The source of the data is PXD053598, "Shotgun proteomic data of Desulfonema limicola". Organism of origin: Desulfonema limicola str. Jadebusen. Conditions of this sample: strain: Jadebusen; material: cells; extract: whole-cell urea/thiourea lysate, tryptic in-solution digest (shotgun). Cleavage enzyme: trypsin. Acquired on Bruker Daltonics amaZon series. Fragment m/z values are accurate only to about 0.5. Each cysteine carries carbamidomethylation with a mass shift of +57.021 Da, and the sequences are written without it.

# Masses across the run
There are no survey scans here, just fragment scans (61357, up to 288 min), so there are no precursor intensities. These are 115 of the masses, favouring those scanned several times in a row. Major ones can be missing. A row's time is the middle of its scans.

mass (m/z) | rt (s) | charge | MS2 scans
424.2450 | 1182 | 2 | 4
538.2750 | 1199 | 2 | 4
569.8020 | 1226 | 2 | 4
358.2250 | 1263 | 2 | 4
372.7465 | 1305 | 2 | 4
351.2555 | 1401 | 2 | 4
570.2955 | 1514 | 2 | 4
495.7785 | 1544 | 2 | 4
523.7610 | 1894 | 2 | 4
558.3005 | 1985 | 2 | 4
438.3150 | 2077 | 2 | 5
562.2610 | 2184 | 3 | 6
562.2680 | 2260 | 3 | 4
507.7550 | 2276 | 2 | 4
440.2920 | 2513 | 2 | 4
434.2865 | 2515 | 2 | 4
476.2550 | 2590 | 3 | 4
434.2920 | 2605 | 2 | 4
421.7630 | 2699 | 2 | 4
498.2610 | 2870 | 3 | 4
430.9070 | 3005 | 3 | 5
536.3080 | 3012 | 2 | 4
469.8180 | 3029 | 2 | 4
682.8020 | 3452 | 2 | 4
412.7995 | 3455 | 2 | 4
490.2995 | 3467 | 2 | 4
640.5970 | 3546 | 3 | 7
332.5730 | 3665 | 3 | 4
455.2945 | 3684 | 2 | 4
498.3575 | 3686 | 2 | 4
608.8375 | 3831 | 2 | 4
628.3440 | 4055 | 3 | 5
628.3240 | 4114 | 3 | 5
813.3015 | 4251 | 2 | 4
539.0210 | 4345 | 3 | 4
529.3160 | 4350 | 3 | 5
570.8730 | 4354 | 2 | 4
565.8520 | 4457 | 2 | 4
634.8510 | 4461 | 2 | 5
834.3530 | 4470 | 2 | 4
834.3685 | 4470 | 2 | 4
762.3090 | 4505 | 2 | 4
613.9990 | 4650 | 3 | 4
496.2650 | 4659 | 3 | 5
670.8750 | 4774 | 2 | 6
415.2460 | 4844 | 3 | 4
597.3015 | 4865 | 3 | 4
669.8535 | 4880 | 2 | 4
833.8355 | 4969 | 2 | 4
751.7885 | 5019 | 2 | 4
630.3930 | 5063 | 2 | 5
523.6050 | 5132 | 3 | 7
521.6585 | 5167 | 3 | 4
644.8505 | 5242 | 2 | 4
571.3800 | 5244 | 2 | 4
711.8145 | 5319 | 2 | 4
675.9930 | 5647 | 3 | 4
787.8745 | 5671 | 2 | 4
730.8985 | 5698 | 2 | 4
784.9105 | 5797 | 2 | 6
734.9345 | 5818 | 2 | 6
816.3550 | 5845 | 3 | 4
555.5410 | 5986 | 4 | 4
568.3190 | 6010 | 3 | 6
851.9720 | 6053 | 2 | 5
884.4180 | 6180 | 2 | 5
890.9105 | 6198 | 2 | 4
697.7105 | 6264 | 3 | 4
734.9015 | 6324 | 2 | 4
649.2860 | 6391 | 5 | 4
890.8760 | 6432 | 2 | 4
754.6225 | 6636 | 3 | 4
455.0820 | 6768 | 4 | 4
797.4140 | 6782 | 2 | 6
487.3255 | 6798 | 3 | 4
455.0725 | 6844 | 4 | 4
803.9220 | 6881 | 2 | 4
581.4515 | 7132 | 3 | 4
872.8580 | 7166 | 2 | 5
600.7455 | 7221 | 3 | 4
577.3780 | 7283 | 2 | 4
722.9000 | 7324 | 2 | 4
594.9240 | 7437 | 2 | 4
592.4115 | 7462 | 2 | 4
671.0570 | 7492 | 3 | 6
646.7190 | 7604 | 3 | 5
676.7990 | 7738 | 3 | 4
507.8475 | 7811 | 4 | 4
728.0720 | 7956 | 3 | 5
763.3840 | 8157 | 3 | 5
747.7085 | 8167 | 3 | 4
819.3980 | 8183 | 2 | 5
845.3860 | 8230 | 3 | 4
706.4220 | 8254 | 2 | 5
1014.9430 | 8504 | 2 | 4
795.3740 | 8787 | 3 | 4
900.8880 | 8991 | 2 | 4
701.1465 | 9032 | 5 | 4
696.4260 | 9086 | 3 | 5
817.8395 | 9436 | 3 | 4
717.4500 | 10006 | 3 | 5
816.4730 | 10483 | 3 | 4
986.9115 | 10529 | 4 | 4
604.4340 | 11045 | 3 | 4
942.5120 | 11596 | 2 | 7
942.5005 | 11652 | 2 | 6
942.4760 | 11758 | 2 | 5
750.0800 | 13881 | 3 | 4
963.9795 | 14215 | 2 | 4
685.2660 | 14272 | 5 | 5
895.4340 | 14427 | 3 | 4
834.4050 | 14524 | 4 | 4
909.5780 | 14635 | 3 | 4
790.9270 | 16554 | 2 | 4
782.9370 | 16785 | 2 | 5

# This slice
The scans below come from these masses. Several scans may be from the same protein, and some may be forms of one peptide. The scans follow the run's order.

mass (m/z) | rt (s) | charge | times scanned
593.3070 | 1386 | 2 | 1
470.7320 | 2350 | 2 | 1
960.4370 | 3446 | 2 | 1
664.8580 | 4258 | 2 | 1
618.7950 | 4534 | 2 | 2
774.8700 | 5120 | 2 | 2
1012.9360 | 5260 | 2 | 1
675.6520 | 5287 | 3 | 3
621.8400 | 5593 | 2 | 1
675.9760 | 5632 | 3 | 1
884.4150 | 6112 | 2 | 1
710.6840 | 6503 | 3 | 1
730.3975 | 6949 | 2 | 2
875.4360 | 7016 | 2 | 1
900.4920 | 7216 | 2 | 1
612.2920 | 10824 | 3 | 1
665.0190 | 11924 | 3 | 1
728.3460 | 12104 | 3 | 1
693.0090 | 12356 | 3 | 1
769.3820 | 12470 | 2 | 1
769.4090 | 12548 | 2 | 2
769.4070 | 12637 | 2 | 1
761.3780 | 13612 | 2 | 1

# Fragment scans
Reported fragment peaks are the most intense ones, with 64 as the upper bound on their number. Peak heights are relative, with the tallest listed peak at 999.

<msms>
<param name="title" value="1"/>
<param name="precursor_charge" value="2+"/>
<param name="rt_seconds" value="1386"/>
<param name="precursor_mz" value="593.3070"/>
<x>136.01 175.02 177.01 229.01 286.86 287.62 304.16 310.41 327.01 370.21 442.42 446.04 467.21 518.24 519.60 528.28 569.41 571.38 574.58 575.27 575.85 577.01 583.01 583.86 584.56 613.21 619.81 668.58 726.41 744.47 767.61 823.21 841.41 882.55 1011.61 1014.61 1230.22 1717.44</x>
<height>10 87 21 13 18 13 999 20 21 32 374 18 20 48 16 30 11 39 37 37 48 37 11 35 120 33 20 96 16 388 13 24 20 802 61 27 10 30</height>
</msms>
What it could be:
- AVRDPEVDER - 99%
Source protein: Adenylylsulfate reductase, subunit alpha (aprA, A0A975GFM6)
Fragment matches: {"175.02": "y1", "304.16": "y2", "310.41": "b3-17", "442.42": "b4", "518.24": "y4", "584.56": "prec-18^2+", "668.58": "b6", "726.41": "y6-18", "744.47": "y6", "767.61": "b7", "841.41": "y7-18", "882.55": "b8", "1011.61": "b9"}

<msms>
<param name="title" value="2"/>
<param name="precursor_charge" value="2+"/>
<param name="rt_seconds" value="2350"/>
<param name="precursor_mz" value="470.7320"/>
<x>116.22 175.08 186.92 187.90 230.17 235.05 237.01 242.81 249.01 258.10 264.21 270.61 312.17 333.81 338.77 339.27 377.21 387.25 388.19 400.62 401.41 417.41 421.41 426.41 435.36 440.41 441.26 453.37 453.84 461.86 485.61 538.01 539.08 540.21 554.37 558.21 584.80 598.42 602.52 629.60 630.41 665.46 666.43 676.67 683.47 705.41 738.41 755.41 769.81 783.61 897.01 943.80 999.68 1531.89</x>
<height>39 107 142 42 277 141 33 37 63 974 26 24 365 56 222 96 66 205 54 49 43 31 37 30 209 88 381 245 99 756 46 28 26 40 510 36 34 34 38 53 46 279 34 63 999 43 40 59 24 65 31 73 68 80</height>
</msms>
What it could be:
- AWEIEHR - 95%
Source protein: Adenylylsulfate reductase, subunit alpha (aprA, A0A975GFM6)
Fragment matches: {"175.08": "y1", "230.17": "a2", "258.10": "b2", "312.17": "y2", "387.25": "b3", "388.19": "b3 13C", "435.36": "y6^2+", "441.26": "y3", "461.86": "prec-18^2+", "554.37": "y4", "665.46": "y5-18", "683.47": "y5", "738.41": "a6"}

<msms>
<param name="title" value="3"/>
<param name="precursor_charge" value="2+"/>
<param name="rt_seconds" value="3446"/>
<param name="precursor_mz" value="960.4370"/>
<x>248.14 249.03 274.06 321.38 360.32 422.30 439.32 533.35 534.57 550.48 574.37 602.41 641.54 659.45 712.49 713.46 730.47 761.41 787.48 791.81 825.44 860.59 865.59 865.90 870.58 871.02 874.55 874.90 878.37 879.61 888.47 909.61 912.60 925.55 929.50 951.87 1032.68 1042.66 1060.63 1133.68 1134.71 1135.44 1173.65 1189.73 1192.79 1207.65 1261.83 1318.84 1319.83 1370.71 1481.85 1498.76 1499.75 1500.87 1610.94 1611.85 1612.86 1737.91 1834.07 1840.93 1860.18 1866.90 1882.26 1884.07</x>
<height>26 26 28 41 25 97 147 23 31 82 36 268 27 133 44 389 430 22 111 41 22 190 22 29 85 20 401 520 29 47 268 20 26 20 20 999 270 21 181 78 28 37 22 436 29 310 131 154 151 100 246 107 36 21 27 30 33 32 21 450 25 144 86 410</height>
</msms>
What it could be:
- ATHEYGAGTATFYQTSSK - 99%
Source protein: Adenylylsulfate reductase, subunit alpha (aprA, A0A975GFM6)
Fragment matches: {"321.38": "y3", "422.30": "y4", "439.32": "b4", "533.35": "y5-17", "550.48": "y5", "574.37": "a5", "602.41": "b5", "641.54": "b6-18", "659.45": "b6", "712.49": "b7-18", "713.46": "y6", "730.47": "b7", "787.48": "b8", "860.59": "y7", "865.59": "y16-18^2+", "870.58": "b9-18", "874.90": "y16^2+", "888.47": "b9", "951.87": "prec-18^2+", "1032.68": "y9", "1042.66": "b11-18", "1060.63": "b11", "1133.68": "y10", "1134.71": "y10 13C", "1173.65": "y11-17", "1189.73": "b12-18", "1207.65": "b12", "1261.83": "y12", "1318.84": "y13", "1319.83": "y13 13C", "1370.71": "b13", "1481.85": "y14", "1498.76": "b14", "1499.75": "b14 13C", "1610.94": "y15", "1611.85": "y15 13C"}

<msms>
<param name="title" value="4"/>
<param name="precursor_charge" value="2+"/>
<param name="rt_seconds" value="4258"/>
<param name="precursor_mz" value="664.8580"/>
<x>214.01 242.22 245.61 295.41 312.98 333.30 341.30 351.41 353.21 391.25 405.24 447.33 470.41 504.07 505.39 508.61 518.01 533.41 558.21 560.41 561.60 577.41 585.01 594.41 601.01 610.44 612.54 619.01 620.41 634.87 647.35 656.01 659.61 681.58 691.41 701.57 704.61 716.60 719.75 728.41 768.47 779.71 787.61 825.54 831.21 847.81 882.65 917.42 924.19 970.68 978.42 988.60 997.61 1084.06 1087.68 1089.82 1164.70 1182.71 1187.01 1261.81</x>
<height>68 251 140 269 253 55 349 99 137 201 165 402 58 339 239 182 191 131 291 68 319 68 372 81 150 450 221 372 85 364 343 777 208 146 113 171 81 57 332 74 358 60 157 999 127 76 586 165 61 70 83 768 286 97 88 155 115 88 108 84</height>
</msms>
What it could be:
- AGLVYGSAYGGSVK - 99%
Source protein: Phosphoenolpyruvate carboxykinase (ATP) (pckA, A0A975GEF4)
Fragment matches: {"242.22": "b3", "333.30": "y3", "341.30": "b4", "447.33": "y5", "533.41": "a6", "561.60": "b6", "601.01": "y12^2+", "610.44": "y6", "620.41": "a7 or y13-18^2+", "656.01": "prec-18^2+", "681.58": "y7", "701.57": "b8-18", "768.47": "y8", "825.54": "y9", "882.65": "b9", "970.68": "y10-18", "988.60": "y10", "1087.68": "y11", "1164.70": "b13-18", "1182.71": "b13"}

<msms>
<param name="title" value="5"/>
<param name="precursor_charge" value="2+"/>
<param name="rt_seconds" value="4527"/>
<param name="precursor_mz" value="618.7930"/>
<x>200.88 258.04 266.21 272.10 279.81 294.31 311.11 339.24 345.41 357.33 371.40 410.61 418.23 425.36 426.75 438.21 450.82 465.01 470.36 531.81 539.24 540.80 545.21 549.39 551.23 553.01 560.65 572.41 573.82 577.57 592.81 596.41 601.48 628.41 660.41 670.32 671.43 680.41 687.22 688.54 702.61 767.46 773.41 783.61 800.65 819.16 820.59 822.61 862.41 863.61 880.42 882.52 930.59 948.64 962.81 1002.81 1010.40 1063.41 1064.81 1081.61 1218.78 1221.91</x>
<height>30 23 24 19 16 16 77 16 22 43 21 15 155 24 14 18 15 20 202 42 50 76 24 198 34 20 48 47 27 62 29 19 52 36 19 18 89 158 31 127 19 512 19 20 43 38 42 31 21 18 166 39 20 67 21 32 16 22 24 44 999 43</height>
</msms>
What it could be:
- VGAELSMMENR - 99%
Source protein: Adenylylsulfate reductase, subunit alpha (aprA, A0A975GFM6)
Fragment matches: {"357.33": "b4", "418.23": "y3", "470.36": "b5", "549.39": "y4", "671.43": "b7-17", "680.41": "y5", "688.54": "b7", "767.46": "y6", "862.41": "y7-18", "880.42": "y7", "930.59": "b9-18", "948.64": "b9"}

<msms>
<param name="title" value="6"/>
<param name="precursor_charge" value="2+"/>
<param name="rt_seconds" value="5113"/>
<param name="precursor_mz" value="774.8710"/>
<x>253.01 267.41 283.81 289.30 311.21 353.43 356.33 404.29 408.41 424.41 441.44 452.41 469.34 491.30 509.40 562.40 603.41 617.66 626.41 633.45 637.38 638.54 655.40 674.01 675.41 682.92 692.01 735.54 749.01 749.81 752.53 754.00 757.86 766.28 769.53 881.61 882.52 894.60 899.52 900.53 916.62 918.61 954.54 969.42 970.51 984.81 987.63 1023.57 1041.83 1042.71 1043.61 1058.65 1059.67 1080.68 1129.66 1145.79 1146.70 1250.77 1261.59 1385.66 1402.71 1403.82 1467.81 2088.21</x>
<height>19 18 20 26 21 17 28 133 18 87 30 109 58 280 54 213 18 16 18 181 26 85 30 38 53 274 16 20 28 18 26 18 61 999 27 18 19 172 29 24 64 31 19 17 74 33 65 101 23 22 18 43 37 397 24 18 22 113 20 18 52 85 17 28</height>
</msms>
What it could be:
- ALNGLGENFAASDAAK - 99%
Source protein: Adenylylsulfate reductase, subunit alpha (aprA, A0A975GFM6)
Fragment matches: {"289.30": "y3", "356.33": "b4", "404.29": "y4", "441.44": "a5", "452.41": "b5-17", "469.34": "b5", "491.30": "y5", "509.40": "b6-17", "562.40": "y6", "633.45": "y7", "637.38": "b7-18", "638.54": "b7-17", "655.40": "b7", "674.01": "y14-18^2+", "682.92": "y14^2+", "752.53": "b8-17", "766.28": "prec-18^2+", "769.53": "b8", "894.60": "y9", "899.52": "b9-17", "916.62": "b9", "970.51": "b10-17", "987.63": "b10", "1023.57": "y10", "1058.65": "b11", "1080.68": "y11", "1250.77": "y13", "1402.71": "b15"}

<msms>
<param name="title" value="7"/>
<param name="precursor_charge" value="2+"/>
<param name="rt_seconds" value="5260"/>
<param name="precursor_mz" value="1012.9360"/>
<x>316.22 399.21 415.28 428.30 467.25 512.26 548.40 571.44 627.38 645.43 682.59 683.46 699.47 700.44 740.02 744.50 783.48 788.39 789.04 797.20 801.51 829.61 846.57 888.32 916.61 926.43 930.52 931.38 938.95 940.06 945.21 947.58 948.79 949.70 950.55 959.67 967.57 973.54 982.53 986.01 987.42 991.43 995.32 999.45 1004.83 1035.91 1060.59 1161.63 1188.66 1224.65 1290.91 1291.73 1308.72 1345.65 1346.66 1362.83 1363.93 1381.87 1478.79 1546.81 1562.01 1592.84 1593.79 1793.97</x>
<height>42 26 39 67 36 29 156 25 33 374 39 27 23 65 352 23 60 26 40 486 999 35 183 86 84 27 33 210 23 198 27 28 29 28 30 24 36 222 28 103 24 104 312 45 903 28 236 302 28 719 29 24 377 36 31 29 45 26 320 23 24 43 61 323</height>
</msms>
What it could be:
- MTTVNGLFTSGDGVGCSGHK - 99%
Source protein: Adenylylsulfate reductase, subunit alpha (aprA, A0A975GFM6)
Fragment matches: {"316.22": "b3-18", "415.28": "b4-18", "428.30": "y4", "571.44": "y5-17", "627.38": "y6-18", "645.43": "y6", "699.47": "b7-18", "700.44": "b7-17", "740.02": "y15^2+", "744.50": "y7", "783.48": "y8-18", "797.20": "y16^2+", "801.51": "y8", "846.57": "b8-18", "888.32": "y18-18^2+", "916.61": "y9", "940.06": "b19^2+", "973.54": "y10", "1060.59": "y11", "1161.63": "y12", "1224.65": "b12", "1308.72": "y13", "1362.83": "b14-18", "1478.79": "y15", "1592.84": "y16"}

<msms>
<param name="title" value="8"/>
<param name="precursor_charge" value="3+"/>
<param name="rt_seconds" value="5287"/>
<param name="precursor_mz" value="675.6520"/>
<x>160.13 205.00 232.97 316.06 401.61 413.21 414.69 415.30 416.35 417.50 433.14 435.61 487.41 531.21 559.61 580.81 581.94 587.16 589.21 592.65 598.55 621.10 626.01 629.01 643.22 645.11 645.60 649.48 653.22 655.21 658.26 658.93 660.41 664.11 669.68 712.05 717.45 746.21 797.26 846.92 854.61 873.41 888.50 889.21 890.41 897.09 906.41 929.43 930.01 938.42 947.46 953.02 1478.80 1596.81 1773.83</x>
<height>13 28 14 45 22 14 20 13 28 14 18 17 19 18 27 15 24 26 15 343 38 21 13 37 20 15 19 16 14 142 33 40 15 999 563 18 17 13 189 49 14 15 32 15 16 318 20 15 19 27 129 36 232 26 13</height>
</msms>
What it could be:
- MTTVNGLFTSGDGVGCSGHK - 99%
Source protein: Adenylylsulfate reductase, subunit alpha (aprA, A0A975GFM6)
Fragment matches: {"205.00": "a2", "316.06": "b3-18", "401.61": "y8^2+", "587.16": "b6-17", "592.65": "y18-18^3+ or y18-17^3+", "598.55": "y18^3+", "655.21": "y13^2+", "669.68": "prec-18^3+", "797.26": "y16^2+", "897.09": "y18^2+", "938.42": "y19-18^2+", "947.46": "y19^2+ or b9-18", "1478.80": "y15"}

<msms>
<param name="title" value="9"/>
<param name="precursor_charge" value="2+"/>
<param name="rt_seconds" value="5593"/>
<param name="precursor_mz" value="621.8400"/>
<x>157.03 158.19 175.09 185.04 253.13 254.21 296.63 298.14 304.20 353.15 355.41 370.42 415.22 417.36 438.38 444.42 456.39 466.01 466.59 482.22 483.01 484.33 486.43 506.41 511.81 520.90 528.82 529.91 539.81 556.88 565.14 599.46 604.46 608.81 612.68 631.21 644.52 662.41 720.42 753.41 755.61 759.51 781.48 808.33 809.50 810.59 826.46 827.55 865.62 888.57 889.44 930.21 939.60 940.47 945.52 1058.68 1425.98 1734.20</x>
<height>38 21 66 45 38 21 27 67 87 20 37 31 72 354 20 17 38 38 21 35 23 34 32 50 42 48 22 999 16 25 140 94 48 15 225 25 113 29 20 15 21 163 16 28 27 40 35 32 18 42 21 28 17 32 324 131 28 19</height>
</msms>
What it could be:
- LALGEDNIIER - 99%
Source protein: Adenylylsulfate reductase, subunit alpha (aprA, A0A975GFM6)
Fragment matches: {"175.09": "y1", "185.04": "b2", "298.14": "b3", "304.20": "y2", "355.41": "b4", "417.36": "y3", "456.39": "a5", "484.33": "b5", "520.90": "y9-18^2+", "529.91": "y9^2+", "565.14": "y10^2+", "599.46": "b6", "612.68": "prec-18^2+", "644.52": "y5", "759.51": "y6", "826.46": "b8", "888.57": "y7", "889.44": "y7 13C", "939.60": "b9", "945.52": "y8", "1058.68": "y9"}

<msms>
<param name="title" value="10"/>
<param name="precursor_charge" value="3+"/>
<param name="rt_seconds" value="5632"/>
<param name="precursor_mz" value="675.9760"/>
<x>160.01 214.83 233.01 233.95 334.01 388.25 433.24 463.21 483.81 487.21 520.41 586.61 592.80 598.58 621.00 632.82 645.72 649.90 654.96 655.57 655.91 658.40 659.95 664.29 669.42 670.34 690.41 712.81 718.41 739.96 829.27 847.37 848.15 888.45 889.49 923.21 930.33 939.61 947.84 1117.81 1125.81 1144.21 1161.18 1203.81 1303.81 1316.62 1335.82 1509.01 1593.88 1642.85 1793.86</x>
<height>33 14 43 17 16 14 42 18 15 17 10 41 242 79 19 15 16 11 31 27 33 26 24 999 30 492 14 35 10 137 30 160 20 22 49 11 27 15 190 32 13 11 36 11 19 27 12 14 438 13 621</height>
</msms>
What it could be:
- MTTVN[+0.9840]GLFTSGDGVGCSGHK - 95%
Source protein: Adenylylsulfate reductase, subunit alpha (aprA, A0A975GFM6)
Fragment matches: {"233.01": "b2", "433.24": "b4", "592.80": "y18-18^3+", "654.96": "y13^2+", "670.34": "prec-18^3+", "718.41": "b7", "739.96": "y15^2+", "847.37": "b8-18 or y17^2+", "888.45": "y18-18^2+", "947.84": "y19^2+", "1593.88": "y16", "1793.86": "y18"}

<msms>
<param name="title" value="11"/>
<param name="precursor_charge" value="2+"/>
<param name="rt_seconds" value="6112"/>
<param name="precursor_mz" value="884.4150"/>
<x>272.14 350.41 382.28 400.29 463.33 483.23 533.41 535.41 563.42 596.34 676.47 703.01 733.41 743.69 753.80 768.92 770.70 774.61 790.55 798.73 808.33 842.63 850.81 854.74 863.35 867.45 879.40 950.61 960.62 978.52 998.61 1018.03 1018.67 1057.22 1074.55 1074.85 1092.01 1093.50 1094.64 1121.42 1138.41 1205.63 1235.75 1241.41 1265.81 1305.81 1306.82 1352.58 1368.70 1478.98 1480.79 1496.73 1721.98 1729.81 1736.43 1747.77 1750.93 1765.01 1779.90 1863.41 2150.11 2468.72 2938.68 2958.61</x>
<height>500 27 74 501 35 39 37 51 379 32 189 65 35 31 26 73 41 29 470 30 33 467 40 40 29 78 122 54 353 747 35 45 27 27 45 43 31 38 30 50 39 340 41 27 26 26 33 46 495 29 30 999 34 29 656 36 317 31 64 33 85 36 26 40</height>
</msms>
What it could be:
- TMMVACGGAVNIYQPR - 99%
Source protein: Adenylylsulfate reductase, subunit alpha (aprA, A0A975GFM6)
Fragment matches: {"272.14": "y2", "382.28": "y3-18", "400.29": "y3", "463.33": "b4", "563.42": "y4", "676.47": "y5", "703.01": "y13^2+", "733.41": "b7-18", "790.55": "y6", "808.33": "b8", "879.40": "b9", "960.62": "y8", "978.52": "b10", "1205.63": "b12", "1305.81": "y12", "1368.70": "b13", "1496.73": "b14"}

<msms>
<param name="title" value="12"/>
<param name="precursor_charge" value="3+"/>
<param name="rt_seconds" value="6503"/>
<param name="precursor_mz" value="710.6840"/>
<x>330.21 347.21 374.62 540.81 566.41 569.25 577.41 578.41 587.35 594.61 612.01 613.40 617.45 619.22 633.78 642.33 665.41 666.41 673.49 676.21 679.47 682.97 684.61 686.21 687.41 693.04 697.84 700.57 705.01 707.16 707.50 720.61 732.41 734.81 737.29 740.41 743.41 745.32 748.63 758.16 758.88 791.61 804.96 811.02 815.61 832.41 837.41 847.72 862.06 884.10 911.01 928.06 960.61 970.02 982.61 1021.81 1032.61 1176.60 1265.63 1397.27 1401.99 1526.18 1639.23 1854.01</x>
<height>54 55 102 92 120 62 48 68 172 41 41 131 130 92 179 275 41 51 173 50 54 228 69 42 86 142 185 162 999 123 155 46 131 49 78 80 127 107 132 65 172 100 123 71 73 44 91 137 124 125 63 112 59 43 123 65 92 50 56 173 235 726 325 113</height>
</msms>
What it could be:
- EFSQIIENHGQVMNNLTR - 99%
Source protein: Phosphoenolpyruvate carboxykinase (ATP) (pckA, A0A975GEF4)
Fragment matches: {"578.41": "b10^2+", "617.45": "y5", "633.78": "b11-18^2+ or y11-18^2+", "642.33": "y11^2+ or b11^2+", "700.57": "b6-18", "705.01": "prec-18^3+", "707.16": "y12^2+", "748.63": "y6", "847.72": "y7 or b7", "884.10": "y15^2+", "1032.61": "y9", "1526.18": "y13", "1639.23": "y14", "1854.01": "y16"}

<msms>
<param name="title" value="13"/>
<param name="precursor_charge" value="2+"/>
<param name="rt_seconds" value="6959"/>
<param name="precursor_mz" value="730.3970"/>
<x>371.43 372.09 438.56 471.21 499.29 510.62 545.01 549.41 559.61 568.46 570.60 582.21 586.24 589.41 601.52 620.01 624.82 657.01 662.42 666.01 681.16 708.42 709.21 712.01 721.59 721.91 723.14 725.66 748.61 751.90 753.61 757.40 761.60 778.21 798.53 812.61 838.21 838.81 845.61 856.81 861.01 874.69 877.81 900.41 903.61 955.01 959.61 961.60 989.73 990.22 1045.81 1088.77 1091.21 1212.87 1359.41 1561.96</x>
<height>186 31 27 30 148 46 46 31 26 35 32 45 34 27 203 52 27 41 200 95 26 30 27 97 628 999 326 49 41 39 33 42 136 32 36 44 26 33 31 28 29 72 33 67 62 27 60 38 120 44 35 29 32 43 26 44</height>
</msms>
What it could be:
- EELVDLVYKPVR - 99%
Source protein: Adenylylsulfate reductase, subunit alpha (aprA, A0A975GFM6)
Fragment matches: {"371.43": "y3", "372.09": "b3", "471.21": "b4", "499.29": "y4", "545.01": "y9^2+", "568.46": "b5-18", "586.24": "b5", "601.52": "y10^2+", "662.42": "y5", "666.01": "y11^2+", "721.59": "prec-18^2+", "761.60": "y6", "798.53": "b7", "874.69": "y7", "961.60": "b8", "989.73": "y8", "1088.77": "y9"}

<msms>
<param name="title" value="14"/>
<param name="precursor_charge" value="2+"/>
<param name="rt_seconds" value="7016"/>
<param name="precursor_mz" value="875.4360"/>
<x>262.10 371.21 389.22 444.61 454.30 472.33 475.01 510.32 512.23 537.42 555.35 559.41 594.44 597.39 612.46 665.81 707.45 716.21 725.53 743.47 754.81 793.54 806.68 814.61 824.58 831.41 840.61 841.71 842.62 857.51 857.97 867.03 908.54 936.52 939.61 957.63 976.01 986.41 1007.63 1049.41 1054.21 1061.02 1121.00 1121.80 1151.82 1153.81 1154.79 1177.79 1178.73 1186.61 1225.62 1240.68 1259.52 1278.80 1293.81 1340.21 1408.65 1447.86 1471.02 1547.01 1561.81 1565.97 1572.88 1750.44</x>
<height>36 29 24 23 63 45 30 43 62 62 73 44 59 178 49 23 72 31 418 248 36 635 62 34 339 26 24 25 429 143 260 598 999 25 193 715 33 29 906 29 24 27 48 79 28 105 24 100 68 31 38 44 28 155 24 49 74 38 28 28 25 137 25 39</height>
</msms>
What it could be:
- LAGTETGIVDPVSTFSR - 99%
Source protein: Phosphoenolpyruvate carboxykinase (ATP) (pckA, A0A975GEF4)
Fragment matches: {"454.30": "b5-18", "472.33": "b5", "510.32": "y4", "555.35": "b6-18", "597.39": "y5", "612.46": "b7-18", "725.53": "b8-18", "743.47": "b8", "793.54": "y7", "814.61": "a9", "824.58": "b9-18", "842.62": "b9", "908.54": "y8", "939.61": "b10-18", "957.63": "b10", "1007.63": "y9", "1153.81": "b12", "1154.79": "b12 13C", "1177.79": "y11", "1178.73": "y11 13C", "1240.68": "b13", "1278.80": "y12", "1471.02": "b15-18", "1565.97": "y15"}

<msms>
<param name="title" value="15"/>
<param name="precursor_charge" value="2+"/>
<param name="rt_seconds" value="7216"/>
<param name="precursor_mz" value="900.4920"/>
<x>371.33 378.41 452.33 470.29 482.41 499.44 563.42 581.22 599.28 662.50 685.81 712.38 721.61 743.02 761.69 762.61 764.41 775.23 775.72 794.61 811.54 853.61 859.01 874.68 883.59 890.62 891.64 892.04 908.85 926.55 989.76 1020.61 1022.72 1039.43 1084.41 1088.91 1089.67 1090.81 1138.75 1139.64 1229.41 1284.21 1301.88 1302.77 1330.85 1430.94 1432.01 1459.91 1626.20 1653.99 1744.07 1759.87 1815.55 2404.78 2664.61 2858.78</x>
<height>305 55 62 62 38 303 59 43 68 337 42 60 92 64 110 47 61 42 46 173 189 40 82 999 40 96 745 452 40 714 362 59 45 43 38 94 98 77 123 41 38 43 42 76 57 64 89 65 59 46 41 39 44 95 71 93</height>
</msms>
Against scan 13, this peptide measures about 340.19 Da heavier. Recurring here: that scan's y3, y4, y5, y6, y7, y8 and y9. Shifted by that mass: that scan's b3 to 712.38 (b6 here), b4 to 811.54 (b7 here), b5 to 926.55 (b8 here), b7 to 1138.75 (b10 here), b8 to 1301.88 (b11 here).
What it could be:
- [-17.0265]-QTKEELVDLVYKPVR - 99%
Source protein: Adenylylsulfate reductase, subunit alpha (aprA, A0A975GFM6)
Fragment matches: {"371.33": "y3", "452.33": "b4-18", "470.29": "b4", "482.41": "y4-17", "499.44": "y4", "581.22": "b5-18", "599.28": "b5", "662.50": "y5", "712.38": "b6", "721.61": "y12-18^2+", "761.69": "y6", "762.61": "y6 13C", "794.61": "y13^2+", "811.54": "b7", "874.68": "y7", "891.64": "prec-18^2+", "926.55": "b8", "989.76": "y8", "1022.72": "b9-17", "1088.91": "y9", "1138.75": "b10", "1139.64": "b10 13C", "1301.88": "b11", "1330.85": "y11", "1459.91": "y12"}

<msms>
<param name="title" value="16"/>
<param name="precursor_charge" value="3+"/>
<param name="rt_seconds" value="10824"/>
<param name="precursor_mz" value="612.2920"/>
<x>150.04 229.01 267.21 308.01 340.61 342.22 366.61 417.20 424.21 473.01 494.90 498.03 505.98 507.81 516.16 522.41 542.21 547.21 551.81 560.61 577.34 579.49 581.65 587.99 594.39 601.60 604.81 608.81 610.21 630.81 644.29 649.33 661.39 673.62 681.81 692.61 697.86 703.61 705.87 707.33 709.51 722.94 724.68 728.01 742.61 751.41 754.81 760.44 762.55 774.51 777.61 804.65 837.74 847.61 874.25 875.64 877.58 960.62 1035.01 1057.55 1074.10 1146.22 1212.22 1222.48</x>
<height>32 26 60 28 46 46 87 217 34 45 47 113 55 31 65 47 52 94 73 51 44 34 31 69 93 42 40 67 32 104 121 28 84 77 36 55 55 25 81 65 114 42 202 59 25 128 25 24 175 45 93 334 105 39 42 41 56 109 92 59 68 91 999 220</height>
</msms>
What it could be:
- CFIVELLLDANEENR - 90%
Source protein: Adenylylsulfate reductase, subunit alpha (aprA, A0A975GFM6)
Fragment matches: {"424.21": "y7^2+", "494.90": "b8^2+", "547.21": "y4", "587.99": "b10^2+", "644.29": "y5-17", "649.33": "b5", "661.39": "y5", "709.51": "b12^2+", "762.55": "b6", "847.61": "y7", "875.64": "b7", "960.62": "y8"}

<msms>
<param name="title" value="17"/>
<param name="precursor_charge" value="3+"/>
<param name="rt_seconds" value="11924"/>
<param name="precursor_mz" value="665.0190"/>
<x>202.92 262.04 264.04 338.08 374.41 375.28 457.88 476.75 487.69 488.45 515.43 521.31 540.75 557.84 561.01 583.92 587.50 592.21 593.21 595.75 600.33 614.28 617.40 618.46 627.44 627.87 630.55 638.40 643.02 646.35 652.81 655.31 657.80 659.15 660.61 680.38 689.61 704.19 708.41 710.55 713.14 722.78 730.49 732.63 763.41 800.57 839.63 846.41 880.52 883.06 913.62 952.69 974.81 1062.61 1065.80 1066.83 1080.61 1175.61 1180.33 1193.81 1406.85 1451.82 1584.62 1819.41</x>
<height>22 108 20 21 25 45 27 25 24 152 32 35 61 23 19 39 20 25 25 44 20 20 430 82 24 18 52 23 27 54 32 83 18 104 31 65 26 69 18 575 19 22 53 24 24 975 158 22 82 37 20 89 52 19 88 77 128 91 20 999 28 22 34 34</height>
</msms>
What it could be:
- VMALGDFFAQIPGADILSK - 90%
Source protein: Stress response protein (dnl_33180, A0A975GH78)
Fragment matches: {"476.75": "b9^2+", "521.31": "y10^2+", "587.50": "b6", "630.55": "y12^2+", "659.15": "prec-18^3+", "704.19": "y13^2+", "800.57": "y8", "846.41": "y16^2+", "880.52": "b17^2+", "913.62": "y9", "952.69": "b9", "1080.61": "b10", "1175.61": "b11-18", "1193.81": "b11", "1406.85": "y13"}

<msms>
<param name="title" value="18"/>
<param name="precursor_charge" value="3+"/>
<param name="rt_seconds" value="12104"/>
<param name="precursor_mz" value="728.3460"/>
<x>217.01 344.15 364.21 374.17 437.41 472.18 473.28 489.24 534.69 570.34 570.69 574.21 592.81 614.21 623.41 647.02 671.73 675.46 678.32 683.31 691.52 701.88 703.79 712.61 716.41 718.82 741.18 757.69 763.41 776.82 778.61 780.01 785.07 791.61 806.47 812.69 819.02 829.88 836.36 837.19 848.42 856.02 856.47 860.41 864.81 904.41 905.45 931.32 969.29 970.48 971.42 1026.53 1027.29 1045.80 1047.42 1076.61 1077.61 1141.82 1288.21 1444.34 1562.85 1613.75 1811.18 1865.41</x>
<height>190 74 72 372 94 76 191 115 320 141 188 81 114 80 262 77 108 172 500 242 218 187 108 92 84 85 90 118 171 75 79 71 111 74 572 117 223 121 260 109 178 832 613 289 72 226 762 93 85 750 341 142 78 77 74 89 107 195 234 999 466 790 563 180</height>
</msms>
What it could be:
- MLEVVMDLLATMREDCEK - 99%
Source protein: Adenylylsulfate reductase, subunit alpha (aprA, A0A975GFM6)
Fragment matches: {"217.01": "a2", "374.17": "b3", "473.28": "b4", "534.69": "y8^2+", "570.69": "y9^2+", "647.02": "y16^3+", "683.31": "y11^2+", "741.18": "y12^2+", "806.47": "y13^2+", "836.36": "y6", "837.19": "y6 13C", "856.02": "y14^2+", "905.45": "y15^2+", "931.32": "b8", "1026.53": "y17^2+ or b9-18"}

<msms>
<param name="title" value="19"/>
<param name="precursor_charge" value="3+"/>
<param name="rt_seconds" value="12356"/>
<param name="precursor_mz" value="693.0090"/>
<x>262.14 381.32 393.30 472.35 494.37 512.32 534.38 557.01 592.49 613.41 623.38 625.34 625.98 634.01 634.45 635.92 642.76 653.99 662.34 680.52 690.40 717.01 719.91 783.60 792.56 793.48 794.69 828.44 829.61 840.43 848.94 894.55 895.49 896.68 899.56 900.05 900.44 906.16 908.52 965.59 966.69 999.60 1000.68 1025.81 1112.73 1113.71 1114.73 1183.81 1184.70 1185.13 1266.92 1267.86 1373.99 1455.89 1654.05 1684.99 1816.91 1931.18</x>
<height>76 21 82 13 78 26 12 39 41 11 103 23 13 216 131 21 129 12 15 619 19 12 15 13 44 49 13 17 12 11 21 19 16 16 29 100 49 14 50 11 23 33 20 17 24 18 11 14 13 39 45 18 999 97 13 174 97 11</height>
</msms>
What it could be:
- GPILMDTVTALATLGETMDK - 99%
Source protein: Adenylylsulfate reductase, subunit alpha (aprA, A0A975GFM6)
Fragment matches: {"262.14": "y2", "381.32": "b4", "393.30": "y3", "512.32": "b5", "557.01": "b11^2+", "592.49": "b12^2+", "623.38": "y5", "634.01": "b13-18^2+", "642.76": "b13^2+", "680.52": "y6", "792.56": "b16^2+", "793.48": "y7", "848.94": "y16^2+", "894.55": "y8", "899.56": "b18-18^2+", "908.52": "b18^2+", "965.59": "y9", "999.60": "b10", "1000.68": "b10 13C", "1112.73": "b11", "1113.71": "b11 13C", "1183.81": "b12", "1184.70": "b12 13C", "1266.92": "b13-18", "1267.86": "b13-18 13C", "1684.99": "b17"}

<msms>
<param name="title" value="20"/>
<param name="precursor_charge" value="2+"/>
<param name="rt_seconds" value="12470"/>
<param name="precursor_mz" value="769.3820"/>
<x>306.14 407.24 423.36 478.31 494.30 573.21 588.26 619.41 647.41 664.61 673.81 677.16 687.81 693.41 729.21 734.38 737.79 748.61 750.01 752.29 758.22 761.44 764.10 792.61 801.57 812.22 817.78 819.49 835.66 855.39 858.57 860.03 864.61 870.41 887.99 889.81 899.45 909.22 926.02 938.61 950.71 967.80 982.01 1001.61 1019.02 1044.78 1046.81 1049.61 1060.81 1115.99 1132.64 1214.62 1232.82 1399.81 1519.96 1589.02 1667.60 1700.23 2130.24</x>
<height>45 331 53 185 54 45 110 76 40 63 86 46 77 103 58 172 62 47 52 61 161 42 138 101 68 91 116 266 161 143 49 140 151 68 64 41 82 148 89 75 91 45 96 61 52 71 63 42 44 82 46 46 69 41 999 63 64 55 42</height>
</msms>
What it could be:
- M[+15.9949]LEVVMDLLATMR - 98%
Source protein: Adenylylsulfate reductase, subunit alpha (aprA, A0A975GFM6)
Fragment matches: {"306.14": "y2", "407.24": "y3", "478.31": "y4", "588.26": "b5", "801.57": "y7-18", "819.49": "y7", "950.71": "y8", "1049.61": "y9", "1214.62": "b11-18", "1232.82": "b11"}

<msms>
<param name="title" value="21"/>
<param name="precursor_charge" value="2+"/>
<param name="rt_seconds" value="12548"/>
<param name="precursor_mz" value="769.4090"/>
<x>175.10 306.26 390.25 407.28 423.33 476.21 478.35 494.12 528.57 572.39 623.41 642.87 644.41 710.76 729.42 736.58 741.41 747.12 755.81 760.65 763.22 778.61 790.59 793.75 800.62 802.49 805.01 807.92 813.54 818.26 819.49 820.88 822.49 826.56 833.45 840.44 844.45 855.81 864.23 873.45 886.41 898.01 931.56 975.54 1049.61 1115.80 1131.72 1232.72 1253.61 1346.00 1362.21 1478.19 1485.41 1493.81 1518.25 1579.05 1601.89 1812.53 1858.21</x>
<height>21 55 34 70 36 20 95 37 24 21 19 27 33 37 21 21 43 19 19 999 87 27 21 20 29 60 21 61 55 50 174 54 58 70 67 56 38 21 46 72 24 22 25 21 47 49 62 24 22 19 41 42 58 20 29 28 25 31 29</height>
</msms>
The same precursor as scan 20. The peaks in common include that scan's b11, y2, y3, y4, y7 and y9.
What it could be:
- M[+15.9949]LEVVMDLLATMR - 80%
- MLEVVM[+15.9949]DLLATMR - 15%
Source protein: Adenylylsulfate reductase, subunit alpha (aprA, A0A975GFM6)
Fragment matches under the best match: {"175.10": "y1", "306.26": "y2", "407.28": "y3", "478.35": "y4", "760.65": "prec-18^2+", "802.49": "y7-17", "819.49": "y7", "1049.61": "y9", "1232.72": "b11"}

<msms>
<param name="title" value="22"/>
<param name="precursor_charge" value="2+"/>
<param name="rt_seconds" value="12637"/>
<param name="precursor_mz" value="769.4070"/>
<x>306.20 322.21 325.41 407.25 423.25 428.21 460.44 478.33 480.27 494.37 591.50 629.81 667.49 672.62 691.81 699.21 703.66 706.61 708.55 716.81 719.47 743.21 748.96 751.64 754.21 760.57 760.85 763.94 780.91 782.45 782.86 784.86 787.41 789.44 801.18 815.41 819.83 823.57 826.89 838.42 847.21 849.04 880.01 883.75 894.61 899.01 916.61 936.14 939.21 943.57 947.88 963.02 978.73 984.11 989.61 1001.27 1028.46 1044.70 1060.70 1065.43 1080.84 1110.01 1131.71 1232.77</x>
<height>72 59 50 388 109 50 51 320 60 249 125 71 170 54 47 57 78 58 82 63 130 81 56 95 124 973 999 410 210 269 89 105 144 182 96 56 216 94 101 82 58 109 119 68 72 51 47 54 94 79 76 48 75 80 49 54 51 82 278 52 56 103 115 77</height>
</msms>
The same precursor as scan 20, but 3 min later. A modification may sit on another residue here, which would move the fragments between the two sites. The peaks in common include that scan's b11, y2, y3 and y4.
What it could be:
- MLEVVM[+15.9949]DLLATMR - 95%
Source protein: Adenylylsulfate reductase, subunit alpha (aprA, A0A975GFM6)
Fragment matches: {"306.20": "y2", "407.25": "y3", "460.44": "y4-18", "478.33": "y4", "591.50": "y5", "719.47": "b6", "760.85": "prec-18^2+", "1060.70": "b9", "1131.71": "b10", "1232.77": "b11"}

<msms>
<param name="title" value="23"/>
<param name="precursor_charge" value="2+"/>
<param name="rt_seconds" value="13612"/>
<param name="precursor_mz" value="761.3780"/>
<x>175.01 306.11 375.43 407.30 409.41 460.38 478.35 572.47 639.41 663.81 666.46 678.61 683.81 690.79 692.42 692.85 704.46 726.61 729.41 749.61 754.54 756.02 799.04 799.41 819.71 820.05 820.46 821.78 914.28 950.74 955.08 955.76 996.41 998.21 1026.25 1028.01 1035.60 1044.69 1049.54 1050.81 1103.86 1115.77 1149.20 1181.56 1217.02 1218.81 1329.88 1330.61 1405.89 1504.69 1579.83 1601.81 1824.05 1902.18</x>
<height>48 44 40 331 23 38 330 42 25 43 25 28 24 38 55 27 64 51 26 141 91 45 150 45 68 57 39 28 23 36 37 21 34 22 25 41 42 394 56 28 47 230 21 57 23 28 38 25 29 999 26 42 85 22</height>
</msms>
Compared with scan 20, the neutral mass is about 16.01 Da lighter. Recurring here: scan 20's y2, y3, y4, y7, y8 and y9. Moved by the same mass: scan 20's b5 to 572.47.
What it could be:
- MLEVVMDLLATMR - 99%
Source protein: Adenylylsulfate reductase, subunit alpha (aprA, A0A975GFM6)
Fragment matches: {"175.01": "y1", "306.11": "y2", "407.30": "y3", "460.38": "y4-18", "478.35": "y4", "572.47": "b5", "639.41": "y11^2+", "704.46": "y6", "819.71": "y7", "950.74": "y8", "1044.69": "b9", "1049.54": "y9", "1115.77": "b10", "1329.88": "b12-18"}

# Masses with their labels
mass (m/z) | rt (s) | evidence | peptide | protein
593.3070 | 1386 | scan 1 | AVRDPEVDER | aprA
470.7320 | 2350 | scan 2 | AWEIEHR | aprA
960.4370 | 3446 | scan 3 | ATHEYGAGTATFYQTSSK | aprA
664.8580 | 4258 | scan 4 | AGLVYGSAYGGSVK | pckA
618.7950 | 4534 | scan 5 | VGAELSMMENR | aprA
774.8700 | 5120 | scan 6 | ALNGLGENFAASDAAK | aprA
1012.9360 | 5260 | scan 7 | MTTVNGLFTSGDGVGCSGHK | aprA
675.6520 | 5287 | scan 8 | MTTVNGLFTSGDGVGCSGHK | aprA
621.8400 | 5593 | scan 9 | LALGEDNIIER | aprA
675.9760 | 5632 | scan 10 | MTTVN[+0.9840]GLFTSGDGVGCSGHK | aprA
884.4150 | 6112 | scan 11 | TMMVACGGAVNIYQPR | aprA
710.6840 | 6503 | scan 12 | EFSQIIENHGQVMNNLTR | pckA
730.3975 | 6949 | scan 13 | EELVDLVYKPVR | aprA
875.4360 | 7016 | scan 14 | LAGTETGIVDPVSTFSR | pckA
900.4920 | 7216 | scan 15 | [-17.0265]-QTKEELVDLVYKPVR | aprA
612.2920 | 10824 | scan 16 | CFIVELLLDANEENR | aprA
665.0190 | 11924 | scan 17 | VMALGDFFAQIPGADILSK | Stress response protein (A0A975GH78)
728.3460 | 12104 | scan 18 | MLEVVMDLLATMREDCEK | aprA
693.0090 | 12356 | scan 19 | GPILMDTVTALATLGETMDK | aprA
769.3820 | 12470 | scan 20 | M[+15.9949]LEVVMDLLATMR | aprA
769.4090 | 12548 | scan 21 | M[+15.9949]LEVVMDLLATMR (site uncertain) | aprA
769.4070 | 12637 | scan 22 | MLEVVM[+15.9949]DLLATMR | aprA
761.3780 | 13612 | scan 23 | MLEVVMDLLATMR | aprA

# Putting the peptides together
- Scans 1, 2, 3, 5, 6, 7, 8, 9, 10, 11, 13, 15, 16, 18, 19, 20, 21, 22 and 23: 14 peptides of Adenylylsulfate reductase, subunit alpha (aprA, A0A975GFM6). These scans cover residues 13-22, 174-199, 220-235, 261-271, 295-310, 343-362, 444-463, 495-509, 540-575 and 587-593 of its 657 residues.
- Scans 4, 12 and 14: 3 peptides of Phosphoenolpyruvate carboxykinase (ATP) (pckA, A0A975GEF4). These scans cover residues 6-23, 195-208 and 393-409 of its 547 residues.